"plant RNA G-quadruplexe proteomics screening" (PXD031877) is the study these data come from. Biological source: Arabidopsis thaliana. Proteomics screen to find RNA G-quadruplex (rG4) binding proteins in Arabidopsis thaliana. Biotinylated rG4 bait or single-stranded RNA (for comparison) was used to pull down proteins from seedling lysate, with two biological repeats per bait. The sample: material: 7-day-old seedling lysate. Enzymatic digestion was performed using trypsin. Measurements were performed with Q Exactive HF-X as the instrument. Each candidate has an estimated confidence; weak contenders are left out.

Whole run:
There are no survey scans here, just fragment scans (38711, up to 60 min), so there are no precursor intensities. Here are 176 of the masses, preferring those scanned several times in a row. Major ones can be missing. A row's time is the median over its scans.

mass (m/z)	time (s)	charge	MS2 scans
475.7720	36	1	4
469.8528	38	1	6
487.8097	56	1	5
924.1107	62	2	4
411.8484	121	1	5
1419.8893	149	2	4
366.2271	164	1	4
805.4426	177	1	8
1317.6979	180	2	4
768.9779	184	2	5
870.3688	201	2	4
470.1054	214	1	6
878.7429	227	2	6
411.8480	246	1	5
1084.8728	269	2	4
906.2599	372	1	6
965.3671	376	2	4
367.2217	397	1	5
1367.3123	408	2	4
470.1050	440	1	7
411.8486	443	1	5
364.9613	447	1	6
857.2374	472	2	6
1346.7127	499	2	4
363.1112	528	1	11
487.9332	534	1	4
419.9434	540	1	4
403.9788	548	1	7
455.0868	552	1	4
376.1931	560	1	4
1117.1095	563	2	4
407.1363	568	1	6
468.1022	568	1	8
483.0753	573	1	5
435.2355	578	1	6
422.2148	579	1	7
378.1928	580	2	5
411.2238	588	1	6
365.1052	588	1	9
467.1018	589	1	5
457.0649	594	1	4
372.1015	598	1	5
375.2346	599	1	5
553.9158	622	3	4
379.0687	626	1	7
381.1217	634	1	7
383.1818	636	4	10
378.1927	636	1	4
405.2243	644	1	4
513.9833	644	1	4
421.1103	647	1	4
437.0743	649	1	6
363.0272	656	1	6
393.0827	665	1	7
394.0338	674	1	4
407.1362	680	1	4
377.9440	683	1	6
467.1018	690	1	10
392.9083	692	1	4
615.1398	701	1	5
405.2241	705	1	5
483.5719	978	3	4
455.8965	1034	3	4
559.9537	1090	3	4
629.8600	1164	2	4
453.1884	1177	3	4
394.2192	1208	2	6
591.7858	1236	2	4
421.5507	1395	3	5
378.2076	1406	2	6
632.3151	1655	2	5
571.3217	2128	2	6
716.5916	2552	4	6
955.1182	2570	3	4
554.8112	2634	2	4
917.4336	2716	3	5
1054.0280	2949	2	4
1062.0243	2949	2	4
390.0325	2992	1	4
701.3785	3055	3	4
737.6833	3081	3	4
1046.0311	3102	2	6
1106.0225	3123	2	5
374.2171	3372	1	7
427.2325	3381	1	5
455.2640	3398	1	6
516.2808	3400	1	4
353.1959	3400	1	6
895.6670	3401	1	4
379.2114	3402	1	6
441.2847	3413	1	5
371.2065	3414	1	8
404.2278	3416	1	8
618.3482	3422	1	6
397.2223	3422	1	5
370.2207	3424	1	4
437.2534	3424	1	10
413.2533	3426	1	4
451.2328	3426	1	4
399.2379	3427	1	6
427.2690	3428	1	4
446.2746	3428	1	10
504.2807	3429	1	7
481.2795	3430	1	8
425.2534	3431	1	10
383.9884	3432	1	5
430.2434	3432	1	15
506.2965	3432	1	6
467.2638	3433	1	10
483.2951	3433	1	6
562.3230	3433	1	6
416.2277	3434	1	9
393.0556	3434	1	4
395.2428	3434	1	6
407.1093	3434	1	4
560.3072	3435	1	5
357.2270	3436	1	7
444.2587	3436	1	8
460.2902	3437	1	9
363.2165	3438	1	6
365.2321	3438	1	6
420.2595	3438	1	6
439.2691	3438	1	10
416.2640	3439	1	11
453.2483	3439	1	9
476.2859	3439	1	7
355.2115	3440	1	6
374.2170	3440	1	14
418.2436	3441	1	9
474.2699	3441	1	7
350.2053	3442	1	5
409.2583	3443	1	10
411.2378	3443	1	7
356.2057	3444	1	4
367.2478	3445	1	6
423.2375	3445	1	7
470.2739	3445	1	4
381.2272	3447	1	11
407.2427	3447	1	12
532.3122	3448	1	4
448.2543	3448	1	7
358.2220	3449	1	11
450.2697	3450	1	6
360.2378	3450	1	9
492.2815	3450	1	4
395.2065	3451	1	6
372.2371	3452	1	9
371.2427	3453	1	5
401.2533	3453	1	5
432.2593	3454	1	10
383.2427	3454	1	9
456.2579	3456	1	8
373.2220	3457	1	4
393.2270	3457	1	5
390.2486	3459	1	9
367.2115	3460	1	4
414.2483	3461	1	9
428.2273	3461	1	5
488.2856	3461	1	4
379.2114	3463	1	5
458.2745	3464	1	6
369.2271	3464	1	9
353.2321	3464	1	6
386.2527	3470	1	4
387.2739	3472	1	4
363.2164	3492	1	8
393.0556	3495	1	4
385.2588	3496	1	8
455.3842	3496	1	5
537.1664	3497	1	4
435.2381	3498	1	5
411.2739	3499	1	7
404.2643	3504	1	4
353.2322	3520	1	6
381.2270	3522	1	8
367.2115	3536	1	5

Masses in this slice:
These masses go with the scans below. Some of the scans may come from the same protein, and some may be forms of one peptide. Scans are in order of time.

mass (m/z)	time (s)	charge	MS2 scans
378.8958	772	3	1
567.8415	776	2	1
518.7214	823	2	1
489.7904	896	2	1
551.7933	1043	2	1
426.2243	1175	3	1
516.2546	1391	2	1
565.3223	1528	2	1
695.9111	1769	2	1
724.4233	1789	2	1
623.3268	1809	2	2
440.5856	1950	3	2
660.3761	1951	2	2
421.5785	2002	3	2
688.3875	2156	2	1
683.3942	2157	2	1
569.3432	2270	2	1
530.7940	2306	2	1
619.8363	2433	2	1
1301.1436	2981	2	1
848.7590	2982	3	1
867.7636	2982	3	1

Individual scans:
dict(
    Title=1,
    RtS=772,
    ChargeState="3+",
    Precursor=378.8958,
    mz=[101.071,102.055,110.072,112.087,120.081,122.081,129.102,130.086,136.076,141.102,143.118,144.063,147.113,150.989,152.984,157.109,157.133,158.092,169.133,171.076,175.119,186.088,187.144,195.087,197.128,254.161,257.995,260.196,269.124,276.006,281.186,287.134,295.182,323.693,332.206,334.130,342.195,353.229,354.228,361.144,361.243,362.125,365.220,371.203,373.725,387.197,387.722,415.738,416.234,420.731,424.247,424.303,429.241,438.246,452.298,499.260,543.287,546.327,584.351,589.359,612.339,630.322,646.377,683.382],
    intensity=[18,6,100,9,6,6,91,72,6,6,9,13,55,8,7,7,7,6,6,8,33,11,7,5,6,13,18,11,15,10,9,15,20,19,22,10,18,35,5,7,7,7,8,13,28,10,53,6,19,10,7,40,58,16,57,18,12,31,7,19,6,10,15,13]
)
Fragment ions:
147.11	y1
260.20	y2
361.24	y3
546.33	y5
683.38	y6
342.20	y6^2
254.16	b2
353.23	b3
452.30	b4
589.36	b5
295.18	b5^2
646.38	b6
323.69	b6^2
387.72	b7^2
438.25	b8^2
129.10	y1-18
130.09	y1-17
429.24	b8-18^2
424.30	a4
158.09	GQ-28 internal
169.13	PV-28 internal
186.09	GQ internal
195.09	HG internal
197.13	PV internal
269.12	GQT-18 internal
287.13	GQT internal
101.07	immonium Q
110.07	immonium H
112.09	immonium R-17
Suggested sequence: RPVVHGQTLK (confidence 99%)
From: Large ribosomal subunit protein eL13z (RPL13B, P41127) (or a close relative)

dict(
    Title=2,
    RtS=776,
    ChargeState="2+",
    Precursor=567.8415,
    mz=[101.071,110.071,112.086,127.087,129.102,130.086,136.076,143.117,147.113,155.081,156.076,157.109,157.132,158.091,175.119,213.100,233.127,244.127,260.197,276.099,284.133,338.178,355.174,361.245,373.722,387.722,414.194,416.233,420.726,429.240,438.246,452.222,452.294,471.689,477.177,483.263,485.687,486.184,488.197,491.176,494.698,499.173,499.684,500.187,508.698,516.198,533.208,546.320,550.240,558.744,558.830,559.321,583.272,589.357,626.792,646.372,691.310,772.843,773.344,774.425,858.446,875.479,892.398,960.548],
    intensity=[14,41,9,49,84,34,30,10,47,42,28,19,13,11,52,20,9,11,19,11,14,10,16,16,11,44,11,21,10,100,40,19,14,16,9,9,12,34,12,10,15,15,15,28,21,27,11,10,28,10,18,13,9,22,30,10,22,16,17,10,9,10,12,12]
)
Same neutral mass as scan 1, at another charge and at about the same time. Recurring here: that scan's b5, b6, b7^2, b8^2, y1, y2, y3 and y5.
Fragment ions:
147.11	y1
260.20	y2
361.25	y3
546.32	y5
452.29	b4
589.36	b5
646.37	b6
774.43	b7
387.72	b7^2
875.48	b8
438.25	b8^2
129.10	y1-18
130.09	y1-17
960.55	y9-18
858.45	b8-17
429.24	b8-18^2
558.83	precursor-18^2
559.32	precursor-17^2
101.07	immonium Q
110.07	immonium H
112.09	immonium R-17
Suggested sequence: RPVVHGQTLK (confidence 99%)
From: Large ribosomal subunit protein eL13z (RPL13B, P41127) (or a close relative)

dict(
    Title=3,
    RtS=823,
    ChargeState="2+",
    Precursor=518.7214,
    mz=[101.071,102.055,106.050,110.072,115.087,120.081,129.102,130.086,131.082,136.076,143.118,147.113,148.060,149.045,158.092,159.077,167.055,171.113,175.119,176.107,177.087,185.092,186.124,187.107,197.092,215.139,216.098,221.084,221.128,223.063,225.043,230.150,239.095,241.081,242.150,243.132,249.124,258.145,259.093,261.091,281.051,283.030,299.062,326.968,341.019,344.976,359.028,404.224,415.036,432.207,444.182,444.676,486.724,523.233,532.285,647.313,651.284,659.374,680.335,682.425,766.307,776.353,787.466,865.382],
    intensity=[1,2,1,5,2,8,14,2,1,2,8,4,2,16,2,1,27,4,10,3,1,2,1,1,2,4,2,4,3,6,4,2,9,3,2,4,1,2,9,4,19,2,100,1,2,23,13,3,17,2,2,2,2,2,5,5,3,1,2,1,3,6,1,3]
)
Fragment ions:
175.12	y1
404.22	y4
532.29	y5
647.31	y6
776.35	y7
261.09	b2
158.09	y1-17
197.09	b2-64
486.72	precursor-64^2
101.07	immonium Q
102.06	immonium E
Suggested sequence: [Acetyl]-AM[Oxidation]EDQSAAR (confidence 90%)
From: Cold shock domain-containing protein 3 (CSP3, Q94C69)

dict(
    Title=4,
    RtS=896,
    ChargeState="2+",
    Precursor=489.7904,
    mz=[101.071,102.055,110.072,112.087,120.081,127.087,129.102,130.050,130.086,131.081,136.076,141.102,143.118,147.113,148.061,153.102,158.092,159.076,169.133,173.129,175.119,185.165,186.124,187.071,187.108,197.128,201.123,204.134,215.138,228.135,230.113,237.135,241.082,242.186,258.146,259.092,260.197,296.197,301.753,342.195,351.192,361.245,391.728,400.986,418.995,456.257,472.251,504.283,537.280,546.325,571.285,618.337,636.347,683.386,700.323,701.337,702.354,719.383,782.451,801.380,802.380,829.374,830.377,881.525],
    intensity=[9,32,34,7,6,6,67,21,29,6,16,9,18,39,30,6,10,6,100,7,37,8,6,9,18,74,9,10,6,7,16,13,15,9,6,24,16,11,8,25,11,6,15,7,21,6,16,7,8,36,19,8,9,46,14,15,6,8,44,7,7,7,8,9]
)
Relative to scan 1, this peptide measures about 156.10 Da lighter. The peaks in common include scan 1's y1, y2, y3, y5, y6 and y6^2. Shifted by that mass: scan 1's b3 to 197.13 (b2 here), b4 to 296.20 (b3 here).
Fragment ions:
147.11	y1
260.20	y2
361.25	y3
546.33	y5
683.39	y6
342.20	y6^2
782.45	y7
391.73	y7^2
881.53	y8
197.13	b2
296.20	b3
618.34	b6
719.38	b7
129.10	y1-18
130.09	y1-17
242.19	y2-18
702.35	b7-17
351.19	b7-18^2
169.13	a2
215.14	TL internal
230.11	QT internal
237.14	VH internal
101.07	immonium Q
110.07	immonium H
Suggested sequence: PVVHGQTLK (confidence 99%)
From: Large ribosomal subunit protein eL13z (RPL13B, P41127) (or a close relative)

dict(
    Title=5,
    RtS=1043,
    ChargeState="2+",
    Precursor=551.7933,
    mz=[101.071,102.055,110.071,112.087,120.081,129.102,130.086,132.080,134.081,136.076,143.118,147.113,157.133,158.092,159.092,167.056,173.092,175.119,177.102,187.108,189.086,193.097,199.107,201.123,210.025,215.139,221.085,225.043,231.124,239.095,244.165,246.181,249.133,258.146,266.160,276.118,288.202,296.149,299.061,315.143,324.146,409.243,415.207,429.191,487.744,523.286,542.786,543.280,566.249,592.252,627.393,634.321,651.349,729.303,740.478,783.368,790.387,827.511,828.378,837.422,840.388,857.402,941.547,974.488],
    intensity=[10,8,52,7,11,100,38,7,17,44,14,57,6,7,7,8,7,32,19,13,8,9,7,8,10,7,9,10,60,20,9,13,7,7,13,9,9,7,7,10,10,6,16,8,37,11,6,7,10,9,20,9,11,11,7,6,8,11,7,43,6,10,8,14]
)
Fragment ions:
147.11	y1
246.18	y2
409.24	y3
523.29	y4
651.35	y5
837.42	y6
974.49	y7
487.74	y7^2
266.16	b2
857.40	b6
129.10	y1-18
130.09	y1-17
634.32	y5-17
249.13	b2-17
542.79	precursor-18^2
543.28	precursor-17^2
566.25	HWQN internal
592.25	WQNY internal
101.07	immonium Q
110.07	immonium H
136.08	immonium Y
159.09	immonium W
Suggested sequence: KHWQNYVK (confidence 99%)
From: Large ribosomal subunit protein eL13z (RPL13B, P41127) (or a close relative)

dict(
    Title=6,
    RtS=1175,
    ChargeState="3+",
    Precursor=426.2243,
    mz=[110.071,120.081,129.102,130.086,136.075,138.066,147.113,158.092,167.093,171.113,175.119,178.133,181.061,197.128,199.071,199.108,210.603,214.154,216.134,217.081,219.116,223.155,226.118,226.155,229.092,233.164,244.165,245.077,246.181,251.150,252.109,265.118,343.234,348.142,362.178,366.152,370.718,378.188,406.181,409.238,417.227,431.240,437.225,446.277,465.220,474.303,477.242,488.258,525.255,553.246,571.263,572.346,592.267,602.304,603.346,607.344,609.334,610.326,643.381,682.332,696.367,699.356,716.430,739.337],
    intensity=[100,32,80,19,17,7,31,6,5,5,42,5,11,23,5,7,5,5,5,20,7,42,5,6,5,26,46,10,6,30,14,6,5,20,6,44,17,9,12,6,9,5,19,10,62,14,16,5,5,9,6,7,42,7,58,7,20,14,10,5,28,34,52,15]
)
Fragment ions:
147.11	y1
431.24	y3
488.26	y4
602.30	y5
699.36	y6
252.11	b2
366.15	b3
465.22	b4
129.10	y1-18
130.09	y1-17
682.33	y6-17
348.14	b3-18
437.23	a4
406.18	PNGH internal
110.07	immonium H
120.08	immonium F
Suggested sequence: HNNVIPNGHFK (confidence 99%)
From: Large ribosomal subunit protein eL13z (RPL13B, P41127) (or a close relative)

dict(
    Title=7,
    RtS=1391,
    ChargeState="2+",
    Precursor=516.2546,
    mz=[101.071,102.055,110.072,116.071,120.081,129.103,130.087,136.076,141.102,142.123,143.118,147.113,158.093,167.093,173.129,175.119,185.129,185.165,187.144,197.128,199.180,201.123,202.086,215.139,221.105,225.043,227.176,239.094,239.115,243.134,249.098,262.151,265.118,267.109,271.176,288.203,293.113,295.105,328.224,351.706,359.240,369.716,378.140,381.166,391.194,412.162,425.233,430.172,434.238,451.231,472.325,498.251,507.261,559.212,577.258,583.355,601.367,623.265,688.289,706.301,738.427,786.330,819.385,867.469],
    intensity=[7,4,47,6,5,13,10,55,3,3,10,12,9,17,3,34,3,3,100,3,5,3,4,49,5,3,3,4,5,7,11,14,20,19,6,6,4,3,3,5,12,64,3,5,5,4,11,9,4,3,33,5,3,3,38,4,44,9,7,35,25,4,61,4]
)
Fragment ions:
147.11	y1
262.15	y4^2
381.17	b2
623.27	b4
786.33	b5
129.10	y1-18
130.09	y1-17
167.09	a1
101.07	immonium Q
110.07	immonium H
136.08	immonium Y
Suggested sequence: H[Carbamidomethyl]WQNYVK (confidence 20%) / [Carbamidomethyl]-HWQNYVK (confidence 20%)
The site of the modification is ambiguous.
From: Large ribosomal subunit protein eL13z (RPL13B, P41127) (or a close relative), if the peptide is right

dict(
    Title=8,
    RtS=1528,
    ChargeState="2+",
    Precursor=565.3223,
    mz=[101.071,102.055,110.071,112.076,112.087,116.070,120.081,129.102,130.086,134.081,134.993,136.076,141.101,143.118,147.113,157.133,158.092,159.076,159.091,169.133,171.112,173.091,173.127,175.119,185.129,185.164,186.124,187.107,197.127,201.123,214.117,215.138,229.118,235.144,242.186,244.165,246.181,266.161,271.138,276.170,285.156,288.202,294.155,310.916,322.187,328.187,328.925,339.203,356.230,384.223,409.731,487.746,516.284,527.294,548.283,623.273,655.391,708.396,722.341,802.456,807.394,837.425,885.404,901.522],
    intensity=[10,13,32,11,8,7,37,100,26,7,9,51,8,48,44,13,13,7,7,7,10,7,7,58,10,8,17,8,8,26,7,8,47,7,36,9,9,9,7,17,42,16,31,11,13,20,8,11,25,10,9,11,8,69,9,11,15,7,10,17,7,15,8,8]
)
Fragment ions:
175.12	y1
527.29	y5
655.39	y6
802.46	y7
901.52	y8
229.12	b2
328.19	b3
158.09	y1-17
201.12	a2
102.06	immonium E
112.09	immonium R-17
120.08	immonium F
Suggested sequence: VEVFKPPASR (confidence 98%)
From: Putative rRNA methyltransferase (AT9943_LOCUS16665, A0A7G2F2G4)

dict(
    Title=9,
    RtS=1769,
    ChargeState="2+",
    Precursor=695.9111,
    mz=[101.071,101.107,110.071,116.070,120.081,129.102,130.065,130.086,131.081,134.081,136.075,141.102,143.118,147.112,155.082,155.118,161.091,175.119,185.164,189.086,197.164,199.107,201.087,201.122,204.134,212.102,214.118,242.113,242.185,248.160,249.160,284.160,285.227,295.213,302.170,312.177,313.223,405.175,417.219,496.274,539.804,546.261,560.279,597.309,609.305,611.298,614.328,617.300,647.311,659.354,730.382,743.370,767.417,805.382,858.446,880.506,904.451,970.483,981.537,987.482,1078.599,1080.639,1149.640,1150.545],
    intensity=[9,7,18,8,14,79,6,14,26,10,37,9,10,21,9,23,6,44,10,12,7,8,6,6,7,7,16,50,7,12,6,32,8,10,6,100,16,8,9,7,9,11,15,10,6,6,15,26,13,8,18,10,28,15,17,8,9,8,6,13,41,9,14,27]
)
Fragment ions:
175.12	y1
312.18	y2
597.31	y5
767.42	y7
880.51	y8
981.54	y9
1078.60	y10
539.80	y10^2
1149.64	y11
242.19	b2
313.22	b3
295.21	b3-18
101.11	a1
285.23	a3
110.07	immonium H
Suggested sequence: KLAPTIGIAVDHR (confidence 99%)
From: Large ribosomal subunit protein eL13z (RPL13B, P41127)

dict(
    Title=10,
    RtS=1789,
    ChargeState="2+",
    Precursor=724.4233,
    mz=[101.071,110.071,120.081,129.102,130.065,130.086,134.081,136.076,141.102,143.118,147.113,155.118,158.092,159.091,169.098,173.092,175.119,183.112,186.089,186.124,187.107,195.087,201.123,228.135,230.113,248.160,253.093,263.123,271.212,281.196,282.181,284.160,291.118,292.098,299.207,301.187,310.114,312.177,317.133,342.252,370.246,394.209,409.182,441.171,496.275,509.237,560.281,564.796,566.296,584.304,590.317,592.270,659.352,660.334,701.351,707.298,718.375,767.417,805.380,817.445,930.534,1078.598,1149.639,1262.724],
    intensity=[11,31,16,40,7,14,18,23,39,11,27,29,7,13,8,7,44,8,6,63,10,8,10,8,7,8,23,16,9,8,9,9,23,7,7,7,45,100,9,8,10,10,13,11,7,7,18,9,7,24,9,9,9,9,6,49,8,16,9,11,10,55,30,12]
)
Fragment ions:
175.12	y1
312.18	y2
767.42	y7
1078.60	y10
1149.64	y11
1262.72	y12
186.12	b1
299.21	b2
370.25	b3
158.09	y1-17
281.20	b2-18
282.18	b2-17
271.21	a2
342.25	a3
110.07	immonium H
Suggested sequence: [Carbamidomethyl]-KLAPTIGIAVDHR (confidence 50%) / K[Carbamidomethyl]LAPTIGIAVDHR (confidence 40%)
The site of the modification is ambiguous.
From: Large ribosomal subunit protein eL13z (RPL13B, P41127)

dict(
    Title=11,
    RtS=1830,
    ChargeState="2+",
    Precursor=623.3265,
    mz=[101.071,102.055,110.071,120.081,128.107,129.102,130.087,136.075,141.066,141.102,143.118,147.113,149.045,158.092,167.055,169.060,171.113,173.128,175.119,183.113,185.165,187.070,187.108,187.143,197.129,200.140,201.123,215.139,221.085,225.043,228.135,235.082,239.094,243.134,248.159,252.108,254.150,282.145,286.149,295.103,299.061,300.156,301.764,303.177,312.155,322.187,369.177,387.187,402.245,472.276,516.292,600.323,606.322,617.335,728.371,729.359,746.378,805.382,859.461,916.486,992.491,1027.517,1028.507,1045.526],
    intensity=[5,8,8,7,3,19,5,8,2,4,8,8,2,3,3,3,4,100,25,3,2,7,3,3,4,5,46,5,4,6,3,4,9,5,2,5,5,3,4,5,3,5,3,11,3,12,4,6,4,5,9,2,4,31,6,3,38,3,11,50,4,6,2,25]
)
Fragment ions:
175.12	y1
303.18	y2
402.25	y3
516.29	y4
617.34	y5
746.38	y6
859.46	y7
916.49	y8
1045.53	y9
201.12	b2
387.19	b4
158.09	y1-17
286.15	y2-17
728.37	y6-18
1027.52	y9-18
1028.51	y9-17
183.11	b2-18
312.16	b3-18
369.18	b4-18
173.13	a2
143.12	GL-28 internal
169.06	EG-18 internal
171.11	GL internal
187.07	EG internal
200.14	VQ-28 internal
215.14	LE-28 internal
228.14	VQ internal
243.13	LE internal
282.15	LEG-18 internal
300.16	LEG internal
101.07	immonium Q
102.06	immonium E
Suggested sequence: SLEGLQ[Deamidated]TNVQR (confidence 99%)
From: Large ribosomal subunit protein eL13z (RPL13B, P41127)

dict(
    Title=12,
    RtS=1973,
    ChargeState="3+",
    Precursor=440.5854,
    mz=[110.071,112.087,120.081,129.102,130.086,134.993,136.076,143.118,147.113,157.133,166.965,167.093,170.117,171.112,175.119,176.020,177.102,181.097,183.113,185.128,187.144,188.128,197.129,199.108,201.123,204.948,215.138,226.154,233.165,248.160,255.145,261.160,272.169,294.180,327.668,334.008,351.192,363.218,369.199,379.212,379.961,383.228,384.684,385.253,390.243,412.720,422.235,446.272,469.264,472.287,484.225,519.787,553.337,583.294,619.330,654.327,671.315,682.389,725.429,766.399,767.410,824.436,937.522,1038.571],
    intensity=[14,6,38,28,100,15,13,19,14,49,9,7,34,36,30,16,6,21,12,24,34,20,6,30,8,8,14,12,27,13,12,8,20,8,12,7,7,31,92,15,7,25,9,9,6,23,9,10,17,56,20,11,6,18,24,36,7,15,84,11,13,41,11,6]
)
Fragment ions:
175.12	y1
369.20	y2
484.23	y3
583.29	y4
654.33	y5
327.67	y5^2
767.41	y6
824.44	y7
412.72	y7^2
937.52	y8
469.26	y8^2
1038.57	y9
519.79	y9^2
379.21	y10^3
185.13	b2
383.23	b4
553.34	b6
157.13	a2
110.07	immonium H
112.09	immonium R-17
Suggested sequence: LAPTIGIAVDH[Carbamidomethyl]R (confidence 90%)
From: Large ribosomal subunit protein eL13z (RPL13B, P41127)

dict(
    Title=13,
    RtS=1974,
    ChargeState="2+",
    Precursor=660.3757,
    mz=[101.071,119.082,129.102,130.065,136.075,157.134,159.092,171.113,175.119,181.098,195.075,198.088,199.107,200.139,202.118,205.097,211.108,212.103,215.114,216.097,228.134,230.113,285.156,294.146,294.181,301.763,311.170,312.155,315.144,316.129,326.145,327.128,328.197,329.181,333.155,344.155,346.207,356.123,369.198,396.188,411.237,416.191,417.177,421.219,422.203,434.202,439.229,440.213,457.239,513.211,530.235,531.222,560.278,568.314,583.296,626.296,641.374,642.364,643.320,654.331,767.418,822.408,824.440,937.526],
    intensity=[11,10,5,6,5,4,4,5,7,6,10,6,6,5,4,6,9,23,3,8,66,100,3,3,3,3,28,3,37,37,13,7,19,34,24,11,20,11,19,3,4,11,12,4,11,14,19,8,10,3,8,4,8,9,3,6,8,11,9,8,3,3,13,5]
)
Fragment ions:
175.12	y1
369.20	y2
583.30	y4
654.33	y5
767.42	y6
824.44	y7
937.53	y8
568.31	y10^2
157.13	a2
Suggested sequence: LAPTIGIAVDH[Carbamidomethyl]R (confidence 40%)
From: Large ribosomal subunit protein eL13z (RPL13B, P41127), if the peptide is right

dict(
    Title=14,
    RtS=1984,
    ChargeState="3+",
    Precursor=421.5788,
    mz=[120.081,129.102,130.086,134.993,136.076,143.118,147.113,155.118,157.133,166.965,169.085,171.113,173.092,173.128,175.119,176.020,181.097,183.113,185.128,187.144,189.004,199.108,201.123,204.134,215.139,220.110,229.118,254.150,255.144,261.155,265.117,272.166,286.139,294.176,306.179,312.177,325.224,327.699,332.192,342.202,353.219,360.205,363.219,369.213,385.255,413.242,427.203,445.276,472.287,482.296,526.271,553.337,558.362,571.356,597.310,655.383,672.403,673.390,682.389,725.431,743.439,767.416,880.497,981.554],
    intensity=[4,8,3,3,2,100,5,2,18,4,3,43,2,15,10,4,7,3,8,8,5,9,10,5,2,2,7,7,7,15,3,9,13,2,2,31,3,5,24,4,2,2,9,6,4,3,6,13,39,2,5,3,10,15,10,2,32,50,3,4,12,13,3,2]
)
Relative to scan 12, this peptide measures about 57.02 Da lighter. The peaks in common include scan 12's b2, b6 and y1. Moved by the same mass: that scan's y2 to 312.18, y3 to 427.20, y4 to 526.27, y5 to 597.31, y7 to 767.42.
Fragment ions:
175.12	y1
312.18	y2
427.20	y3
526.27	y4
597.31	y5
767.42	y7
880.50	y8
981.55	y9
360.21	y10^3
185.13	b2
553.34	b6
157.13	a2
Suggested sequence: LAPTIGIAVDHR (confidence 99%)
From: Large ribosomal subunit protein eL13z (RPL13B, P41127)

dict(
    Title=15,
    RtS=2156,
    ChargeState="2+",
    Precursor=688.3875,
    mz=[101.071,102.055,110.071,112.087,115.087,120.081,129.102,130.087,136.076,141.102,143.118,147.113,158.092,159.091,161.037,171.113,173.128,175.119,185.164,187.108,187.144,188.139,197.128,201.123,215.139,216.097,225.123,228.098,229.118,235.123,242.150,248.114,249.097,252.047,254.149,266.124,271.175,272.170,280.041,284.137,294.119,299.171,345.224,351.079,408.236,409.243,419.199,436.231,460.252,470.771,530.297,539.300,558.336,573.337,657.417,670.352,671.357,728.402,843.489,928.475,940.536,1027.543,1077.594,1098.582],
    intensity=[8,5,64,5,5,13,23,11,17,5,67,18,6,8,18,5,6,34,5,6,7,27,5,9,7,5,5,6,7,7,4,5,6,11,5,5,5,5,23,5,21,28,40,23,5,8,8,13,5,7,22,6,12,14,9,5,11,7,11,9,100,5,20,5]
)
Fragment ions:
175.12	y1
558.34	y5
843.49	y7
940.54	y8
470.77	y8^2
1077.59	y9
539.30	y9^2
171.11	b1
299.17	b2
436.23	b3
158.09	y1-17
419.20	b3-17
143.12	a1
271.18	a2
408.24	a3
266.12	QH internal
284.14	PW internal
101.07	immonium Q
110.07	immonium H
112.09	immonium R-17
159.09	immonium W
Suggested sequence: [Carbamidomethyl]-LQHPWVGIVNR (confidence 85%)
From: Phragmoplastin DRP1C (DRP1C, Q8LF21) (or a close relative)

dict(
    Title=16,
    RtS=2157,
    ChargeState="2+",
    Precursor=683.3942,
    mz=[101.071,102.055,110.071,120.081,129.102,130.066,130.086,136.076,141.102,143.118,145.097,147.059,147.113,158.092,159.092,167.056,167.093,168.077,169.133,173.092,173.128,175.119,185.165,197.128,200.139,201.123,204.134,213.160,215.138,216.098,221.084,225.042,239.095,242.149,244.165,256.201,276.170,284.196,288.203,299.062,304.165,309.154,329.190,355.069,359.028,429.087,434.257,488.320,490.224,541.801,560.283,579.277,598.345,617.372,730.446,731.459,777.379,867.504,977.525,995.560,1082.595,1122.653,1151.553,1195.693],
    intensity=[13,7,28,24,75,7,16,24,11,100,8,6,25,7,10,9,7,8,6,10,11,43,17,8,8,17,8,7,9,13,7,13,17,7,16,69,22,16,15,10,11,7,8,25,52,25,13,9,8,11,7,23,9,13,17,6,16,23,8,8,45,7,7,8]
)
Fragment ions:
175.12	y1
288.20	y2
488.32	y4
730.45	y6
867.50	y7
434.26	y7^2
995.56	y8
1082.60	y9
541.80	y9^2
598.35	y10^2
284.20	b2
158.09	y1-17
143.12	a1
256.20	a2
101.07	immonium Q
102.06	immonium E
110.07	immonium H
Suggested sequence: [Carbamidomethyl]-LLSQHLETVIR (confidence 85%)
From: Phragmoplastin DRP1C (DRP1C, Q8LF21)

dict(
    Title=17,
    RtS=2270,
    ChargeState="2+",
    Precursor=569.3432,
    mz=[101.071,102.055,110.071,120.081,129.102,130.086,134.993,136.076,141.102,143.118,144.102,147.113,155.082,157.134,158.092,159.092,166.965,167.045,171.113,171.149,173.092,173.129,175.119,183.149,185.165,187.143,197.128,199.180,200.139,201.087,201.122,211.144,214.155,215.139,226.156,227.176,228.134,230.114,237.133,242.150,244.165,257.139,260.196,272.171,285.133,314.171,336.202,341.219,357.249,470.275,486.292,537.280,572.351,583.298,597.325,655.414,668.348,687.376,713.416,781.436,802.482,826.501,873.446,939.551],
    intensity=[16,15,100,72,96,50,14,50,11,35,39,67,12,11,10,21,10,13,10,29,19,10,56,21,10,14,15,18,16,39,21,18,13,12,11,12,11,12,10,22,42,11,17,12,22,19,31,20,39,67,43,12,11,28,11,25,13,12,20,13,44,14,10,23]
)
Fragment ions:
147.11	y1
260.20	y2
357.25	y3
655.41	y6
802.48	y7
939.55	y8
470.28	y8^2
336.20	b3
668.35	b6
781.44	b7
129.10	y1-18
130.09	y1-17
171.15	a2
110.07	immonium H
120.08	immonium F
Suggested sequence: VVHFANLPIK (confidence 99%)
From: hypothetical protein (AT9943_LOCUS17971, A0A7G2FB81)

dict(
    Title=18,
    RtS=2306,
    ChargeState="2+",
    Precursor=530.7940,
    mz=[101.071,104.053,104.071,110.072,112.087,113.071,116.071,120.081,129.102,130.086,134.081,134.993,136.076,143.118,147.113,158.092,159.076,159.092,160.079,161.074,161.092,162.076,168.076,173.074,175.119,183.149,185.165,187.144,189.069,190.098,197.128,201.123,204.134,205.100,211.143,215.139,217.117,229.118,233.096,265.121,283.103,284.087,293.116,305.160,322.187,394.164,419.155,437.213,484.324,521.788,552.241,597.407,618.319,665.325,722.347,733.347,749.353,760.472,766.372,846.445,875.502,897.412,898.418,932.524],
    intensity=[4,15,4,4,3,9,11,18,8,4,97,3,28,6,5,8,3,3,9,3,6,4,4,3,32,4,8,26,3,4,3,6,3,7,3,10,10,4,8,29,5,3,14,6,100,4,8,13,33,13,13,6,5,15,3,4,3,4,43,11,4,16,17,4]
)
Fragment ions:
175.12	y1
484.32	y4
597.41	y5
760.47	y6
875.50	y7
932.52	y8
168.08	b2-18
283.10	b3-18
284.09	b3-17
101.07	a1
158.09	a2
521.79	precursor-18^2
112.09	immonium R-17
136.08	immonium Y
Suggested sequence: QGDYLPIVR (confidence 99%)
From: Large ribosomal subunit protein eL13z (RPL13B, P41127)

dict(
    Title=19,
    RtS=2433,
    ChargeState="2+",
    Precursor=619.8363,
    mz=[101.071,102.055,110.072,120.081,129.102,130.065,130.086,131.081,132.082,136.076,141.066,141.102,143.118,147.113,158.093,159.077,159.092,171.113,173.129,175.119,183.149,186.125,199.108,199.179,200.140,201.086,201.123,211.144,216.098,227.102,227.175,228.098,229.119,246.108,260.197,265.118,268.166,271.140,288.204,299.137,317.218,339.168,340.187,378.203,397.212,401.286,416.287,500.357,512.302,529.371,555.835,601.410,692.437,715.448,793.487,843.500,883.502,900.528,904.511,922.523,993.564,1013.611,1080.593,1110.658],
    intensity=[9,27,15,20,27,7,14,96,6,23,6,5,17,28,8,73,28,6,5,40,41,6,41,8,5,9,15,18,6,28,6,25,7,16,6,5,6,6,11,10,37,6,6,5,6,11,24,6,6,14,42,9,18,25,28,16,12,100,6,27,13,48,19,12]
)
Fragment ions:
147.11	y1
260.20	y2
317.22	y3
416.29	y4
529.37	y5
692.44	y6
793.49	y7
922.52	y8
993.56	y9
1080.59	y10
159.08	b2
246.11	b3
129.10	y1-18
130.09	y1-17
904.51	y8-18
141.07	b2-18
228.10	b3-18
299.14	b4-18
131.08	a2
378.20	TYL internal
102.06	immonium E
136.08	immonium Y
Suggested sequence: SASAETYLVGLK (confidence 99%)
From: Putative rRNA methyltransferase (AT9943_LOCUS16665, A0A7G2F2G4)

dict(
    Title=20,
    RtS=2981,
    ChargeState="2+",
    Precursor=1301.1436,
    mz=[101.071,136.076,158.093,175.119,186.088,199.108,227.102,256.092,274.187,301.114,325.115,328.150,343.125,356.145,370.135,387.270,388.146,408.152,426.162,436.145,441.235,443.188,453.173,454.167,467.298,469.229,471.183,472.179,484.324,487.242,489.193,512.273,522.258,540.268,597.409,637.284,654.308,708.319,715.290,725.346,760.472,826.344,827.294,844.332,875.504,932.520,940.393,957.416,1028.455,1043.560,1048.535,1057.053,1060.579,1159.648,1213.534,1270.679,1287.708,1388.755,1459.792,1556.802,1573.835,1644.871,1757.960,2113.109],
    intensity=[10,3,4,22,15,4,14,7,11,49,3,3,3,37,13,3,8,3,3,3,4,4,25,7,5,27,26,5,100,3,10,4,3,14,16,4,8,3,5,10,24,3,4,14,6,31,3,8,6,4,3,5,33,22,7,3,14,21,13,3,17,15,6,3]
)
Relative to scan 18, this peptide measures about 1540.70 Da heavier. Recurring here: that scan's y1, y4, y5, y6, y7 and y8.
Fragment ions:
175.12	y1
274.19	y2
387.27	y3
484.32	y4
597.41	y5
760.47	y6
875.50	y7
932.52	y8
1060.58	y9
1159.65	y10
1287.71	y11
1388.76	y12
1459.79	y13
1573.84	y14
1644.87	y15
1757.96	y16
2113.11	y19
1057.05	y19^2
186.09	b2
301.11	b3
388.15	b4
489.19	b5
715.29	b7
844.33	b8
957.42	b9
1028.46	b10
1213.53	b12
467.30	y4-17
1043.56	y9-17
1270.68	y11-17
1556.80	y14-17
1048.54	y19-17^2
370.14	b4-18
471.18	b5-18
101.07	a1
158.09	a2
199.11	TP internal
227.10	PE internal
328.15	TPE internal
356.15	PEE internal
469.23	PEEL internal
540.27	PEELA internal
654.31	PEELAN internal
136.08	immonium Y
Suggested sequence: [Carbamidomethyl]-AGDSTPEELANATQVQGDYLPIVR (confidence 75%)
From: Large ribosomal subunit protein eL13z (RPL13B, P41127), if the peptide is right

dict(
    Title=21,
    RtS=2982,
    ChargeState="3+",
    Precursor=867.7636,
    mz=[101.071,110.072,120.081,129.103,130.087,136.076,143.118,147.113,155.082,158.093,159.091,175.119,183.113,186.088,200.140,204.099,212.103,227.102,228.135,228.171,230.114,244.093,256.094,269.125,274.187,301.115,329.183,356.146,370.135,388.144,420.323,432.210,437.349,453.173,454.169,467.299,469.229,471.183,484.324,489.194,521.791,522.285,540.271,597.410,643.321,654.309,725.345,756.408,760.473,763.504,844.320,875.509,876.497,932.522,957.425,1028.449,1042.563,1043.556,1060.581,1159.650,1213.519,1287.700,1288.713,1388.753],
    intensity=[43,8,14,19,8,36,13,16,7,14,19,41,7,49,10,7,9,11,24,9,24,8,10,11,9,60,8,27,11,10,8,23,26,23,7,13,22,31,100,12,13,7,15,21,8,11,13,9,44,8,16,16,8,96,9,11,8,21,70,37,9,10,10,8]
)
Compared with scan 18, the neutral mass is about 1540.70 Da heavier. The peaks in common include scan 18's y1, y4, y5, y6, y7 and y8.
Fragment ions:
175.12	y1
274.19	y2
484.32	y4
597.41	y5
760.47	y6
875.51	y7
932.52	y8
1060.58	y9
1159.65	y10
1287.70	y11
1388.75	y12
186.09	b2
301.12	b3
388.14	b4
489.19	b5
957.43	b9
1028.45	b10
467.30	y4-17
1042.56	y9-18
1043.56	y9-17
521.79	y9-18^2
522.29	y9-17^2
370.14	b4-18
471.18	b5-18
101.07	a1
158.09	a2
200.14	QV-28 internal
212.10	TQ-18 internal
227.10	PE internal
228.14	QV internal
230.11	TQ internal
329.18	TQV internal
356.15	PEE internal
469.23	PEEL internal
540.27	PEELA internal
654.31	PEELAN internal
136.08	immonium Y
1288.71	y11+i
Suggested sequence: [Carbamidomethyl]-AGDSTPEELANATQVQGDYLPIVR (confidence 75%)
From: Large ribosomal subunit protein eL13z (RPL13B, P41127), if the peptide is right

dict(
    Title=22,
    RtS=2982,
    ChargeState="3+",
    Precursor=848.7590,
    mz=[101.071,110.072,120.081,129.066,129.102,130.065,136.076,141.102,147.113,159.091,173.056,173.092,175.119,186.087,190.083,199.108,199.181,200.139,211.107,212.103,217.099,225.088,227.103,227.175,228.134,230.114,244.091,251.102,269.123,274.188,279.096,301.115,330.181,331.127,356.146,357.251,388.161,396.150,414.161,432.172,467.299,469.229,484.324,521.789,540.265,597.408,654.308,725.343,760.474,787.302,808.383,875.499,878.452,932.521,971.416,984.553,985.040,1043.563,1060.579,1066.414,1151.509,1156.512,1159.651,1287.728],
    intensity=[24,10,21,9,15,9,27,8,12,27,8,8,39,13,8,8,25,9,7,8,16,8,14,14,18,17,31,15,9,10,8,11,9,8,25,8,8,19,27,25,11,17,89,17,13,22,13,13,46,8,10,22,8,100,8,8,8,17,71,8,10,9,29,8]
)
Relative to scan 18, this peptide measures about 1483.68 Da heavier. Recurring here: that scan's y1, y4, y5, y6, y7 and y8.
Fragment ions:
175.12	y1
274.19	y2
484.32	y4
597.41	y5
760.47	y6
875.50	y7
932.52	y8
1060.58	y9
1159.65	y10
129.07	b2
244.09	b3
331.13	b4
432.17	b5
787.30	b8
1156.51	b12
467.30	y4-17
1043.56	y9-17
521.79	y9-18^2
414.16	b5-18
101.07	a2
173.06	GD internal
173.09	AT internal
186.09	AN internal
199.11	TP internal
200.14	QV-28 internal
212.10	TQ-18 internal
227.10	PE internal
228.13	QV internal
230.11	TQ internal
251.10	DY-28 internal
279.10	DY internal
301.12	QGD internal
356.15	PEE internal
469.23	PEEL internal
540.27	PEELA internal
654.31	PEELAN internal
136.08	immonium Y
Suggested sequence: AGDSTPEELANATQVQGDYLPIVR (confidence 99%)
From: Large ribosomal subunit protein eL13z (RPL13B, P41127)

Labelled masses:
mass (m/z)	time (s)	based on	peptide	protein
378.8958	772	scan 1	RPVVHGQTLK	RPL13B (or a close relative)
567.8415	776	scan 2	RPVVHGQTLK	RPL13B (or a close relative)
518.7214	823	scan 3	[Acetyl]-AM[Oxidation]EDQSAAR	CSP3
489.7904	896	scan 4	PVVHGQTLK	RPL13B (or a close relative)
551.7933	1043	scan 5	KHWQNYVK	RPL13B (or a close relative)
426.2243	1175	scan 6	HNNVIPNGHFK	RPL13B (or a close relative)
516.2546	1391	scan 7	H[Carbamidomethyl]WQNYVK (only a guess)	RPL13B (or a close relative), if the peptide is right
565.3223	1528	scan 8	VEVFKPPASR	Putative rRNA methyltransferase (A0A7G2F2G4)
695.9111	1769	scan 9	KLAPTIGIAVDHR	RPL13B
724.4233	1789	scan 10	[Carbamidomethyl]-KLAPTIGIAVDHR (site uncertain)	RPL13B
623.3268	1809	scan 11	SLEGLQ[Deamidated]TNVQR	RPL13B
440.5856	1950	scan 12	LAPTIGIAVDH[Carbamidomethyl]R	RPL13B
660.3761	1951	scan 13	LAPTIGIAVDH[Carbamidomethyl]R (only a guess)	RPL13B, if the peptide is right
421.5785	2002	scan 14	LAPTIGIAVDHR	RPL13B
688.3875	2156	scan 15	[Carbamidomethyl]-LQHPWVGIVNR	DRP1C (or a close relative)
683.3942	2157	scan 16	[Carbamidomethyl]-LLSQHLETVIR	DRP1C
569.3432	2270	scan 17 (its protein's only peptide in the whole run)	VVHFANLPIK	hypothetical protein (A0A7G2FB81) (rests on one peptide)
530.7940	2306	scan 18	QGDYLPIVR	RPL13B
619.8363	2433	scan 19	SASAETYLVGLK	Putative rRNA methyltransferase (A0A7G2F2G4)
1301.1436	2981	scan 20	[Carbamidomethyl]-AGDSTPEELANATQVQGDYLPIVR (uncertain)	RPL13B, if the peptide is right
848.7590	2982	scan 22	AGDSTPEELANATQVQGDYLPIVR	RPL13B
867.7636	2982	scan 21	[Carbamidomethyl]-AGDSTPEELANATQVQGDYLPIVR (uncertain)	RPL13B, if the peptide is right

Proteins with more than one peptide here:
- Scans 1, 2, 4, 5, 6, 9, 10, 11, 12, 14, 18 and 22: 9 peptides of Large ribosomal subunit protein eL13z (RPL13B, P41127). These scans cover residues 3-21, 54-63, 87-99, 104-114 and 134-157 of its 206 residues. 4 of the peptides could also come from a close relative. Scans 7, 13, 20 and 21 may belong here too.
- Scans 8 and 19: 2 peptides of Putative rRNA methyltransferase (AT9943_LOCUS16665, A0A7G2F2G4). These scans cover residues 179-200 of its 1516 residues.
- Scans 15 and 16: 2 peptides of Phragmoplastin DRP1C (DRP1C, Q8LF21). These scans cover residues 234-244 and 287-297 of its 614 residues. 1 of the peptides could also come from a close relative.